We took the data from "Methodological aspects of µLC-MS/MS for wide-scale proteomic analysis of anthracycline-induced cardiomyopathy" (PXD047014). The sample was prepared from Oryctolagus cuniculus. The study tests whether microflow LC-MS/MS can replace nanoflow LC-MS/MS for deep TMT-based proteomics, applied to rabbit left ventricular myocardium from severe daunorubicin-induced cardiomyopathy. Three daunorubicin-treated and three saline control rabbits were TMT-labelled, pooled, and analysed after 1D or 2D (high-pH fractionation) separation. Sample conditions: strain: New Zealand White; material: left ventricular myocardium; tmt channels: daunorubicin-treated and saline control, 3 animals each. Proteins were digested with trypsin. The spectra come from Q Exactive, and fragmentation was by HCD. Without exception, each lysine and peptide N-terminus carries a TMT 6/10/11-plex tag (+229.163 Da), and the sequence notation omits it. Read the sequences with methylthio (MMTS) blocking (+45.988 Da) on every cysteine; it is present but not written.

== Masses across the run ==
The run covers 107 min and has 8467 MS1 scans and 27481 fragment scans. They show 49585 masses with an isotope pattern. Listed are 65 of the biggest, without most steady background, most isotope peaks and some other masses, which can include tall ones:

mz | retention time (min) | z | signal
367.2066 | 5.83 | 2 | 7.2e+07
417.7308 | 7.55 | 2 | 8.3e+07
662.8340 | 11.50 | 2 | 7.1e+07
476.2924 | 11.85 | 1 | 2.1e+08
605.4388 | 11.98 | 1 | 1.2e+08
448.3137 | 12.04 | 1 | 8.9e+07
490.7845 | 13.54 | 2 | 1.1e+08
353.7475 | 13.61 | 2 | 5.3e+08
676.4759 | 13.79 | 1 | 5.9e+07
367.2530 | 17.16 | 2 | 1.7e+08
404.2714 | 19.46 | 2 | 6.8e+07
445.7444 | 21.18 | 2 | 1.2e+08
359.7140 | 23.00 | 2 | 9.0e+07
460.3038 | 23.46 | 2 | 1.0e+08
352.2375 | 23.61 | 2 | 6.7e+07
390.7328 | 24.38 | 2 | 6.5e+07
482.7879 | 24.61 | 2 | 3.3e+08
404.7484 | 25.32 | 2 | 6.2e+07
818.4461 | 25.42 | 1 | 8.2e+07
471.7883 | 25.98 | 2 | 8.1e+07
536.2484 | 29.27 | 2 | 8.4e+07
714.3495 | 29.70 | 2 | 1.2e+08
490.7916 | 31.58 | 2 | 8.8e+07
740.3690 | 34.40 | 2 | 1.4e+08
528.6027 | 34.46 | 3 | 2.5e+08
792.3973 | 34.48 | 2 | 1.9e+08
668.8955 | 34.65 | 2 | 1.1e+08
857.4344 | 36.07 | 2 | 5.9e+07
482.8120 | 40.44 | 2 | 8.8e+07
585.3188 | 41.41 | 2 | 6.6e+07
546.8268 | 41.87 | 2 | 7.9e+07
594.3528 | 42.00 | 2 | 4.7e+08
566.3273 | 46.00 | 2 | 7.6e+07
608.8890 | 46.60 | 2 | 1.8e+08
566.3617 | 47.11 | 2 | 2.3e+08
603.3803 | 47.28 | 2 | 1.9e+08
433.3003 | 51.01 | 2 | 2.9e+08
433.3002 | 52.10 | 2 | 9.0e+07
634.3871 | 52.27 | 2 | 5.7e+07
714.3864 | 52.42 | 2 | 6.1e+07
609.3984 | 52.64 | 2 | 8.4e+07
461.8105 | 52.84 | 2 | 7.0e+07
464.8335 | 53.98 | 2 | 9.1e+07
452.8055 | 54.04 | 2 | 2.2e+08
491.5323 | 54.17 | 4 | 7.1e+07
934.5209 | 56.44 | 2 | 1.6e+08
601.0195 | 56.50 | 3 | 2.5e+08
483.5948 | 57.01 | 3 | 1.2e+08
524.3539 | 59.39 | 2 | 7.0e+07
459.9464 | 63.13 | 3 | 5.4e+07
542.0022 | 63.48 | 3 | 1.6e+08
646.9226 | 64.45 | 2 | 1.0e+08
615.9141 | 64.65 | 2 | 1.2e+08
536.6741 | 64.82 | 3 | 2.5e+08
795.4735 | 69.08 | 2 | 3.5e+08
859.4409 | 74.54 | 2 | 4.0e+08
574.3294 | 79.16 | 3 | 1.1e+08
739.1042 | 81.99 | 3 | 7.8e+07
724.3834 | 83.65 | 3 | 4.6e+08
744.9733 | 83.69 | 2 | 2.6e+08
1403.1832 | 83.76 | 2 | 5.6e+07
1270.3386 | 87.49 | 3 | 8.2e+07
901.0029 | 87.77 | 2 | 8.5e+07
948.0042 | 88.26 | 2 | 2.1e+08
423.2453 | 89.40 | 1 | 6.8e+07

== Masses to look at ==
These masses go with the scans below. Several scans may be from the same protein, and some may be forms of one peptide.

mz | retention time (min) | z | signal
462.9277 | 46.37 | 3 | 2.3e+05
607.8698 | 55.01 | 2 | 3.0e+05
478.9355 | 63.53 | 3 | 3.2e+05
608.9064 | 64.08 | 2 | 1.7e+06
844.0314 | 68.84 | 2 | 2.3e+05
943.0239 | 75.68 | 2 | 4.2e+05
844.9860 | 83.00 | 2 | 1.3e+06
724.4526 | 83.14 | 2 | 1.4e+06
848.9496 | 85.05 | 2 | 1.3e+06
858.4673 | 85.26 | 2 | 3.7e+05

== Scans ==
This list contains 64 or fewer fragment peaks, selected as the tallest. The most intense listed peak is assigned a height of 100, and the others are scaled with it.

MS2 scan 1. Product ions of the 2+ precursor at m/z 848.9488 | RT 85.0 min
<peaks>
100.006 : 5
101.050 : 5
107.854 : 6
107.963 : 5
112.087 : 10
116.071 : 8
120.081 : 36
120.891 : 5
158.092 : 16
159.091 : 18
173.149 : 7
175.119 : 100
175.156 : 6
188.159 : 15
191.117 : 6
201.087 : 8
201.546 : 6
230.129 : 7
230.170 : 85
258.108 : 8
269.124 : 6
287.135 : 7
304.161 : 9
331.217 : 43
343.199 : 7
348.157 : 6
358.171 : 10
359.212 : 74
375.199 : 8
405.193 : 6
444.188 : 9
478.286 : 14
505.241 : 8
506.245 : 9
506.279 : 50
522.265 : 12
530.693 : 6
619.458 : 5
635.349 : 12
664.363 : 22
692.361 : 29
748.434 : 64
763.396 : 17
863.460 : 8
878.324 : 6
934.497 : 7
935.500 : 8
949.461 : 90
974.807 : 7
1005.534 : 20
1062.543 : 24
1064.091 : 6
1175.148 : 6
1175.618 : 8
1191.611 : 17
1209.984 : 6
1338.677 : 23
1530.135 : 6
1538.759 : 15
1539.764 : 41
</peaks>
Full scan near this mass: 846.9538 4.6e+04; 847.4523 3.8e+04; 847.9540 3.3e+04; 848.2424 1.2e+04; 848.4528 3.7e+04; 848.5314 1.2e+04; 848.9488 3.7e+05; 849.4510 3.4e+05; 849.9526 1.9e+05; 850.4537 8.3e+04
Peak assignments: immonium R-NH3 (112.09) | immonium F (120.08) | y1-NH3 (158.09) | immonium W (159.09) | y1 (175.12) | AE internal (201.09) | cleaved tag (230.17) | AAD internal (258.11) | y2-NH3 (287.14) | y2 (304.16) | a1 (331.22) | FAE internal (348.16) | y3-NH3 (358.17) | b1 (359.21) | y3 (375.20) | FWA internal (405.19) | WAAD internal (444.19) | a2 (478.29) | y4-NH3 (505.24) | b2 (506.28) | y4 (522.27) | y5 (635.35) | a3 (664.36) | b3 (692.36) | y6 (748.43) | b4 (763.40) | y7 (863.46) | y8 (934.50) | y8 isotope (935.50) | b6 (949.46) | y9 (1005.53) | b7 (1062.54) | b8 (1175.62) | y10 (1191.61) | y11 (1338.68)
Peptide matches: {"EFWAADIIFAER": "99%"}
Source protein: [histone H3]-lysine(4) N-trimethyltransferase (SMYD1, G1TCP5)

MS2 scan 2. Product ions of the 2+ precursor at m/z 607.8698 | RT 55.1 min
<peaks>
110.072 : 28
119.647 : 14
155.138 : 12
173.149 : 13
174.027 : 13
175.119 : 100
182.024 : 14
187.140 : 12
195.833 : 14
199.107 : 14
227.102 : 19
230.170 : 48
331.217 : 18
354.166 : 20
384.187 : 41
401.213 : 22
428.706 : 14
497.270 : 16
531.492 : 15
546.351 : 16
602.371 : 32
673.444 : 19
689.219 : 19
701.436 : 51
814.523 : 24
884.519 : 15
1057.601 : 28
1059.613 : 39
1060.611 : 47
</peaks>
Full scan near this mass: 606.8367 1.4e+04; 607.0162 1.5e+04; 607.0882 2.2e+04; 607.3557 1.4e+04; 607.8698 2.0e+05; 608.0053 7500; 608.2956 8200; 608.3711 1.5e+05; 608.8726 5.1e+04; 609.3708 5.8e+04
Peak assignments: y1 (175.12) | PE-CO internal (199.11) | PE internal (227.10) | cleaved tag (230.17) | b1 (331.22) | y3-NH3 (384.19) | y3 (401.21) | y4-NH3 (497.27) | b4 (602.37) | a5 (673.44) | b5 (701.44) | b6 (814.52) | y8 (884.52)
Peptide matches: {"TLTGVLPER": "75%"}
Source protein: Ubiquitin-like domain-containing CTD phosphatase 1 (UBLCP1, G1SH30), if the peptide is right

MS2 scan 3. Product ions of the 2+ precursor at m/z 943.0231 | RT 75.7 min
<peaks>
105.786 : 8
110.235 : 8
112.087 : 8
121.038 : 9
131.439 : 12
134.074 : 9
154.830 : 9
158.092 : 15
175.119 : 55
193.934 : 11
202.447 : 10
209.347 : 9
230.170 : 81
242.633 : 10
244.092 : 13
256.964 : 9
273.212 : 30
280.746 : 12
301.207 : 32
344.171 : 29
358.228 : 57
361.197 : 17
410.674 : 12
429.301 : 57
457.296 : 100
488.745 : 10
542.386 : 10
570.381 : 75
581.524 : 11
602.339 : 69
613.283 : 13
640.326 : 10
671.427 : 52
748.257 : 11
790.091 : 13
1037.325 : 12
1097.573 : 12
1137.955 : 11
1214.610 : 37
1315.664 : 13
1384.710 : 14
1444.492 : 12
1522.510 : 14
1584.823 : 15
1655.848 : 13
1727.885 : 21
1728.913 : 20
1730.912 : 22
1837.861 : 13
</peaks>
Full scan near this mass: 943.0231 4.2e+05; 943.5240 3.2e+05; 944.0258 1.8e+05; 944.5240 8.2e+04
Peak assignments: immonium R-NH3 (112.09) | y1-NH3 (158.09) | y1 (175.12) | cleaved tag (230.17) | DQ internal (244.09) | a1 (273.21) | b1 (301.21) | y2-NH3 (344.17) | b2 (358.23) | y2 (361.20) | a3 (429.30) | b3 (457.30) | a4 (542.39) | b4 (570.38) | y4 (602.34) | PGLTED internal (613.28) | b5 (671.43) | y10 (1214.61) | y11 (1315.66) | y14 (1584.82)
Peptide matches: {"AGVLTPGLTEDQLWR": "99%"}
Source protein: Sidoreflexin (SFXN3, A0A5F9C8R0)

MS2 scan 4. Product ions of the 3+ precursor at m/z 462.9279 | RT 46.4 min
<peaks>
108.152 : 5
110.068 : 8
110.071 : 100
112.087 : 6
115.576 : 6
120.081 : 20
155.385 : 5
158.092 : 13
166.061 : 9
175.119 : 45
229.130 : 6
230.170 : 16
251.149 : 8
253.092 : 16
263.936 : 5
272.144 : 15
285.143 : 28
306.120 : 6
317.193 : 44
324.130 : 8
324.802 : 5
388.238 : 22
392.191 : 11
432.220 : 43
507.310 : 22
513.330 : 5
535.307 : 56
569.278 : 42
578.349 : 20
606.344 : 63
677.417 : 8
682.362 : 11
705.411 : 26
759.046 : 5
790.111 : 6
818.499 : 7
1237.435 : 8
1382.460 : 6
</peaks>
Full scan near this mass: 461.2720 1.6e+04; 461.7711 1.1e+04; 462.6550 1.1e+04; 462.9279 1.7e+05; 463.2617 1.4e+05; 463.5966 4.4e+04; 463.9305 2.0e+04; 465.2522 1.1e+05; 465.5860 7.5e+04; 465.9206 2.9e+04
Peak assignments: immonium H (110.07) | immonium R-NH3 (112.09) | immonium F (120.08) | y1-NH3 (158.09) | y1 (175.12) | y2-NH3 (229.13) | cleaved tag (230.17) | IH internal (251.15) | HD internal (253.09) | y5 2+ (285.14) | y3 (317.19) | HDA internal (324.13) | b2 (388.24) | y4 (432.22) | a3 (507.31) | b3 (535.31) | y5 (569.28) | a4 (578.35) | b4 (606.34) | a5 (677.42) | y6 (682.36) | b5 (705.41) | b6 (818.50)
Peptide matches: {"TGFAVIHDAAR": "99%"}
Source protein: Cyclin-dependent kinase 4 inhibitor C (CDKN2C, G1SV15)

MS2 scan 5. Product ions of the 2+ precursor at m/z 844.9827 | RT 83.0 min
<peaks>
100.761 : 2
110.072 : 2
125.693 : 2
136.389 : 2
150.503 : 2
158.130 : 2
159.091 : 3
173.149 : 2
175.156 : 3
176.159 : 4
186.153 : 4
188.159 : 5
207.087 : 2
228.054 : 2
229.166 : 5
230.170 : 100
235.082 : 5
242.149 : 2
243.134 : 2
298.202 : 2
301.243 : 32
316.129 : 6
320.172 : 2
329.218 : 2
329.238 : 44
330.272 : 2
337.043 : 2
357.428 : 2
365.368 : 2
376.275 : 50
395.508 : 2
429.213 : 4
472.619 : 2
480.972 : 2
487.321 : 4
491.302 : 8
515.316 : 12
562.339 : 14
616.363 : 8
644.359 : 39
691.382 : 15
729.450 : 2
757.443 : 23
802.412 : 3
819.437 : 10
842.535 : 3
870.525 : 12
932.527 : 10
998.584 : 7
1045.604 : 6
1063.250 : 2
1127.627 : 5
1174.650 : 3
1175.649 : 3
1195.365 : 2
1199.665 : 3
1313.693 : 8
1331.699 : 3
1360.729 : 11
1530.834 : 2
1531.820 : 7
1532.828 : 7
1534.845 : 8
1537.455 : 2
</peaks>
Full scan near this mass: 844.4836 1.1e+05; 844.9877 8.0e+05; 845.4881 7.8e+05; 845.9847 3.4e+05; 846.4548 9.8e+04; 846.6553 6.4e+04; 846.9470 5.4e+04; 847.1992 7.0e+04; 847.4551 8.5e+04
Peak assignments: immonium W (159.09) | cleaved tag (230.17) | LQ internal (242.15) | EL internal (243.13) | a1 (301.24) | WE internal (316.13) | b1 (329.24) | y1 (376.28) | WEL internal (429.21) | a2 (487.32) | y2 (491.30) | b2 (515.32) | y3 (562.34) | a3 (616.36) | b3 (644.36) | y4 (691.38) | a4 (729.45) | b4 (757.44) | y5-NH3 (802.41) | y5 (819.44) | a5 (842.54) | b5 (870.53) | y6 (932.53) | b6 (998.58) | y7 (1045.60) | b7 (1127.63) | y8 (1174.65) | y8 isotope (1175.65) | b9 (1313.69) | y9 (1360.73)
Peptide matches: {"VWELLQEADK": "99%"}
Source protein: Coiled-coil domain-containing protein 141 (CCDC141, G1TCQ3)

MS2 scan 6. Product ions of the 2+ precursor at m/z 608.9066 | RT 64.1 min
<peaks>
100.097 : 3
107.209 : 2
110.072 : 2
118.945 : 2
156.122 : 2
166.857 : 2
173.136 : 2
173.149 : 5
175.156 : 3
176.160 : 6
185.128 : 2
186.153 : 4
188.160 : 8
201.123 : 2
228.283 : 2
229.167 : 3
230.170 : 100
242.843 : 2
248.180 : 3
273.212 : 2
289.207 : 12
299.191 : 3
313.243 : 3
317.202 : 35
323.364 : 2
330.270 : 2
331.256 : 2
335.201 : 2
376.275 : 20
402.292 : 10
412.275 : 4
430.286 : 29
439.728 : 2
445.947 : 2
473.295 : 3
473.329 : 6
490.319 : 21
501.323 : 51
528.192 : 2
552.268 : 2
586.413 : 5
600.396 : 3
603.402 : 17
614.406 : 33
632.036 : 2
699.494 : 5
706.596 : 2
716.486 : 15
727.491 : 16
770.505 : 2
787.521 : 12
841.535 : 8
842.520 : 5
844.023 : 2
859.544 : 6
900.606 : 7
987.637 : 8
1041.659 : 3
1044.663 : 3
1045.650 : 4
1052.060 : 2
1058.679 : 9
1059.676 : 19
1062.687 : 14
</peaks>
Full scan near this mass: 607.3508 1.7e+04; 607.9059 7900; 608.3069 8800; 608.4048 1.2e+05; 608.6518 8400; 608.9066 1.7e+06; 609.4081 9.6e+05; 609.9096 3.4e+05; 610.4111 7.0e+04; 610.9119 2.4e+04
Peak assignments: LA internal (185.13) | cleaved tag (230.17) | a1 (289.21) | b1 (317.20) | y1 (376.28) | a2 (402.29) | b2-H2O (412.28) | b2 (430.29) | y2-NH3 (473.30) | a3 (473.33) | y2 (490.32) | b3 (501.32) | a4 (586.41) | precursor-NH3 2+ (600.40) | y3 (603.40) | b4 (614.41) | a5 (699.49) | y4 (716.49) | b5 (727.49) | y5 (787.52) | b6 (841.54) | y6 (900.61)
Peptide matches: {"SLALLNK": "99%"}
Source protein: Coiled-coil domain-containing protein 141 (CCDC141, G1TCQ3)

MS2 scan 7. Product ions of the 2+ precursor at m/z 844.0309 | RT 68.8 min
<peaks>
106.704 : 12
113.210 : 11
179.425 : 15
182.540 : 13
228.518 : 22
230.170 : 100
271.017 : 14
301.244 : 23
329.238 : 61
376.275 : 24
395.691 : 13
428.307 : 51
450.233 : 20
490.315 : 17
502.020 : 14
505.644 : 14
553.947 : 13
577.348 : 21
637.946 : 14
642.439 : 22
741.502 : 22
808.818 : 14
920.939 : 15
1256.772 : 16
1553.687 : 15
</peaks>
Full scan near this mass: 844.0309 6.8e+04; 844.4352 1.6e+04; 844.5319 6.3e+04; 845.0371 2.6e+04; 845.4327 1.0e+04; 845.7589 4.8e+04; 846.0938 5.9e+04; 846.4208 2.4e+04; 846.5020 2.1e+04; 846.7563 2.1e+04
Peak assignments: cleaved tag (230.17) | a1 (301.24) | b1 (329.24) | y1 (376.28) | b2 (428.31) | y2 (490.32) | y3 (577.35) | b4 (642.44) | b5 (741.50)
Peptide matches: {"VVITVQQLSNK": "95%"}
Source protein: Rab GTPase-activating protein 1-like (RABGAP1L, G1SVM3)

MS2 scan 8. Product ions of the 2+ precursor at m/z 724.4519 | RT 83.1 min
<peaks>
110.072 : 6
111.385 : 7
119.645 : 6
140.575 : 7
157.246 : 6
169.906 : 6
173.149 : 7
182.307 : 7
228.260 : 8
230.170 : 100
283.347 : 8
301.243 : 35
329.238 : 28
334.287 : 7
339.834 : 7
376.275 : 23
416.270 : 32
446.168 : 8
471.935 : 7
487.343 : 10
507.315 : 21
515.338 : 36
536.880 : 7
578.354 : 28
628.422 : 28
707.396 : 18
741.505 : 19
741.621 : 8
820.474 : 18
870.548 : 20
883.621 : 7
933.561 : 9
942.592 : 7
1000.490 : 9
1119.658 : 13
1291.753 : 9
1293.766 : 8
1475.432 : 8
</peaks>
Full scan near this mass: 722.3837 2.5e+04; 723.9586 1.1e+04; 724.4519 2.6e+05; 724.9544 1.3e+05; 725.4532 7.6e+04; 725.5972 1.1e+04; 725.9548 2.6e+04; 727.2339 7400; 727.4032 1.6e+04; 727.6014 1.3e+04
Peak assignments: cleaved tag (230.17) | a1 (301.24) | b1 (329.24) | y1 (376.28) | b2 (416.27) | a3 (487.34) | y2 (507.32) | b3 (515.34) | y3 (578.35) | b4 (628.42) | y4 (707.40) | b5 (741.51) | y5 (820.47) | b6 (870.55) | y6 (933.56) | y8 (1119.66)
Peptide matches: {"VSVLLEAMK": "99%"}
Source protein: Coiled-coil domain-containing protein 141 (CCDC141, G1TCQ3)

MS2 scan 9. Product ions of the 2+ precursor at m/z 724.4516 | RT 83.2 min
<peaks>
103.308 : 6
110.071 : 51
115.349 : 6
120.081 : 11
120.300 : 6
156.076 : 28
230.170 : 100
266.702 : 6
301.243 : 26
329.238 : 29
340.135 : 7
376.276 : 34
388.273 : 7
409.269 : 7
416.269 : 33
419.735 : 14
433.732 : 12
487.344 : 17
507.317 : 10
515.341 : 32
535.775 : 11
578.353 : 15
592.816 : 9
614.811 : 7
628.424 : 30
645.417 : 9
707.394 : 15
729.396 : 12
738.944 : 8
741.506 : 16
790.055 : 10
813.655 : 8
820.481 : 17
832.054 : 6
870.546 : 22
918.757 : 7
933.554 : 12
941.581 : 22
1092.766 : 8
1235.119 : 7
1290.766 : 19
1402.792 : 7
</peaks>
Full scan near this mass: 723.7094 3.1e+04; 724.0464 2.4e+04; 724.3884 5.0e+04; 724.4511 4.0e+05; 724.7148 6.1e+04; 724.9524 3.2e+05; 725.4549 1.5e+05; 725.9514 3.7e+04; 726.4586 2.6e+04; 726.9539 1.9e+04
The same precursor as scan 8 and at about the same time. Shared peaks include scan 8's b5, b6, y1, y2, y3, y4, y5 and y6.
Peak assignments: cleaved tag (230.17) | a1 (301.24) | b1 (329.24) | y1 (376.28) | a2 (388.27) | b2 (416.27) | a3 (487.34) | y2 (507.32) | b3 (515.34) | y3 (578.35) | b4 (628.42) | y4 (707.39) | b5 (741.51) | y5 (820.48) | b6 (870.55) | y6 (933.55) | b7 (941.58)
Peptide matches: {"VSVLLEAMK": "99%"}
Source protein: Coiled-coil domain-containing protein 141 (CCDC141, G1TCQ3)

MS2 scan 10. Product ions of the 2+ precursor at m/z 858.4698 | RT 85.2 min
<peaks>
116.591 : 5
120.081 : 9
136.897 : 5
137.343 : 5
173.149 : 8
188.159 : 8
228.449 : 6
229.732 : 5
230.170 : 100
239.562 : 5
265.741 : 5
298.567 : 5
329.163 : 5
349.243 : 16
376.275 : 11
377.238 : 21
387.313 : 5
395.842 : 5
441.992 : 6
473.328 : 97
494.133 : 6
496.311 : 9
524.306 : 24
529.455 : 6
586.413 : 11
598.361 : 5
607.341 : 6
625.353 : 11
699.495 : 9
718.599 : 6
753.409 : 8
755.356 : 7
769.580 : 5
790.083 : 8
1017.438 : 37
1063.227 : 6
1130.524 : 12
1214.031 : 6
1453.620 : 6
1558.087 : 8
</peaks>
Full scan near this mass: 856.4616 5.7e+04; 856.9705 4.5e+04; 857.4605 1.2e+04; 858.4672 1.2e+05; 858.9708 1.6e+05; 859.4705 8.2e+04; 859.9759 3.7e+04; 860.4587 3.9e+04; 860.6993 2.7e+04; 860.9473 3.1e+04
Peak assignments: immonium F (120.08) | cleaved tag (230.17) | a1 (349.24) | y1 (376.28) | b1 (377.24) | y2 (473.33) | TQCD internal (494.13) | a2 (496.31) | b2 (524.31) | y3 (586.41) | b3-H2O (607.34) | b3 (625.35) | y4 (699.50) | b4 (753.41) | b6 (1017.44) | b7 (1130.52)
Peptide matches: {"FFTQCDILPK": "99%"}
Source protein: Cullin-5 (CUL5, Q29425)

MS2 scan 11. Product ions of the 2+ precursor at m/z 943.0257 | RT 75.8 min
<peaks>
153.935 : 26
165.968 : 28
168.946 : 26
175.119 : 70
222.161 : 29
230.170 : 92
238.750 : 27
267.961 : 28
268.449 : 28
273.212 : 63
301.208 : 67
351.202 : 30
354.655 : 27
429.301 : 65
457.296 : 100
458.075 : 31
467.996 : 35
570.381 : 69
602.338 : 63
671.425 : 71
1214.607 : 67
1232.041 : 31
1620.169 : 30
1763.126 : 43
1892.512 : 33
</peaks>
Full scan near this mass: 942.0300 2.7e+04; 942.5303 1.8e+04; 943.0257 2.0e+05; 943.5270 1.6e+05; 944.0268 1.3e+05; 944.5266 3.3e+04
The same precursor as scan 3 and at about the same time. The peaks in common include scan 3's b1, b3, b4, b5, y1, y4 and y10.
Peak assignments: y1 (175.12) | cleaved tag (230.17) | a1 (273.21) | b1 (301.21) | a3 (429.30) | b3 (457.30) | b4 (570.38) | y4 (602.34) | b5 (671.43) | y10 (1214.61)
Peptide matches: {"AGVLTPGLTEDQLWR": "90%"}
Source protein: Sidoreflexin (SFXN3, A0A5F9C8R0)

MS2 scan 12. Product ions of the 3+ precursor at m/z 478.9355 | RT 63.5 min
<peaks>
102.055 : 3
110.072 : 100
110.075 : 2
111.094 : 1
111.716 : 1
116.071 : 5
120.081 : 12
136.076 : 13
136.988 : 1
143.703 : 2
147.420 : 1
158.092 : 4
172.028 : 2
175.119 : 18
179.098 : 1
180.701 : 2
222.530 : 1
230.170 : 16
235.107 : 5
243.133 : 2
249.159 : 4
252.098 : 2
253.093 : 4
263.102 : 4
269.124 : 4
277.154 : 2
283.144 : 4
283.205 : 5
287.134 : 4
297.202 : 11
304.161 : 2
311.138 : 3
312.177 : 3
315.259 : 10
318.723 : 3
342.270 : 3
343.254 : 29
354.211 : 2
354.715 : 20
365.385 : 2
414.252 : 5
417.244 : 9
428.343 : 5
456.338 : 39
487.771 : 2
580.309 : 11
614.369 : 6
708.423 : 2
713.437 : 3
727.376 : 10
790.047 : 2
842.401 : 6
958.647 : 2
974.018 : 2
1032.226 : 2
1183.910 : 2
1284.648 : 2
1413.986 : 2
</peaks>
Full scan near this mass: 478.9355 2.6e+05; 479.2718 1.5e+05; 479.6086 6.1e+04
Peak assignments: immonium E (102.06) | immonium H (110.07) | immonium F (120.08) | immonium Y (136.08) | y1-NH3 (158.09) | y1 (175.12) | cleaved tag (230.17) | DF-CO internal (235.11) | IE internal (243.13) | YI-CO internal (249.16) | HD internal (253.09) | DF internal (263.10) | YI internal (277.15) | FY-CO internal (283.14) | y2-NH3 (287.13) | b3 2+ (297.20) | y2 (304.16) | FY internal (311.14) | a1 (315.26) | b1 (343.25) | b4 2+ (354.72) | y3 (417.24) | a2 (428.34) | b2 (456.34) | y4 (580.31) | b4 (708.42) | y5 (727.38) | y6 (842.40)
Peptide matches: {"ILHDFYIER": "99%"}
Source protein: RNA polymerase II-associated protein 3 (RPAP3, A0A5F9CYS2)

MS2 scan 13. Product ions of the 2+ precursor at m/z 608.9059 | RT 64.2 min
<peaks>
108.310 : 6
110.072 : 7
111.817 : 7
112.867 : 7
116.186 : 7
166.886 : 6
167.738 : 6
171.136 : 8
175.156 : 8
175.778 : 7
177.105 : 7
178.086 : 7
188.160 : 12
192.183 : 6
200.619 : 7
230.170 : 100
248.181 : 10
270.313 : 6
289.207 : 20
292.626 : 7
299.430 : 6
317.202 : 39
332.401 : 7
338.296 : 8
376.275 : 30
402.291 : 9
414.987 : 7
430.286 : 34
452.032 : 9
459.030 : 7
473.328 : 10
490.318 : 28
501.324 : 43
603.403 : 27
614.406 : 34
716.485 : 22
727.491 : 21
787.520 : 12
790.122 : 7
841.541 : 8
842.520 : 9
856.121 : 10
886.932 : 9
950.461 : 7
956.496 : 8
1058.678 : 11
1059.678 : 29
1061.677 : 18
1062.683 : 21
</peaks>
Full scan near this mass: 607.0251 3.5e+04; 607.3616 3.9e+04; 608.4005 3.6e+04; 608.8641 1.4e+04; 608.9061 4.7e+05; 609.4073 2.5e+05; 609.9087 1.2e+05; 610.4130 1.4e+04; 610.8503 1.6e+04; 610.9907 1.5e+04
Same precursor as scan 6 and at about the same time. Shared peaks include scan 6's b4, b5, b6, y1, y2, y3, y4 and y5.
Peak assignments: cleaved tag (230.17) | a1 (289.21) | b1 (317.20) | y1 (376.28) | a2 (402.29) | b2 (430.29) | a3 (473.33) | y2 (490.32) | b3 (501.32) | y3 (603.40) | b4 (614.41) | y4 (716.49) | b5 (727.49) | y5 (787.52) | b6 (841.54)
Peptide matches: {"SLALLNK": "99%"}
Source protein: Coiled-coil domain-containing protein 141 (CCDC141, G1TCQ3)

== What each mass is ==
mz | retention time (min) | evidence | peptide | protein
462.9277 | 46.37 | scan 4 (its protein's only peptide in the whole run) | TGFAVIHDAAR | CDKN2C (rests on one peptide)
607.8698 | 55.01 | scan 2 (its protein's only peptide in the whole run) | TLTGVLPER (uncertain) | UBLCP1, if the peptide is right (rests on one peptide)
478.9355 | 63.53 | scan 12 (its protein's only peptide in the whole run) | ILHDFYIER | RPAP3 (rests on one peptide)
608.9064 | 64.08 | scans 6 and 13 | SLALLNK | CCDC141
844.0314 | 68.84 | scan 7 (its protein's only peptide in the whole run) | VVITVQQLSNK | RABGAP1L (rests on one peptide)
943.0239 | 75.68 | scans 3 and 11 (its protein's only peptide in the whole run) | AGVLTPGLTEDQLWR | SFXN3 (rests on one peptide)
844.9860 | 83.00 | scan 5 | VWELLQEADK | CCDC141
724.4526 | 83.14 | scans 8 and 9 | VSVLLEAMK | CCDC141
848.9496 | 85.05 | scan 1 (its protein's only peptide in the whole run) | EFWAADIIFAER | SMYD1 (rests on one peptide)
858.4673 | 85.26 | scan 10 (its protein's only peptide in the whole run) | FFTQCDILPK | CUL5 (rests on one peptide)

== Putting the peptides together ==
- Scans 5, 6, 8, 9 and 13: 3 peptides of Coiled-coil domain-containing protein 141 (CCDC141, G1TCQ3). These scans cover residues 81-90, 181-187 and 977-985 of its 1529 residues.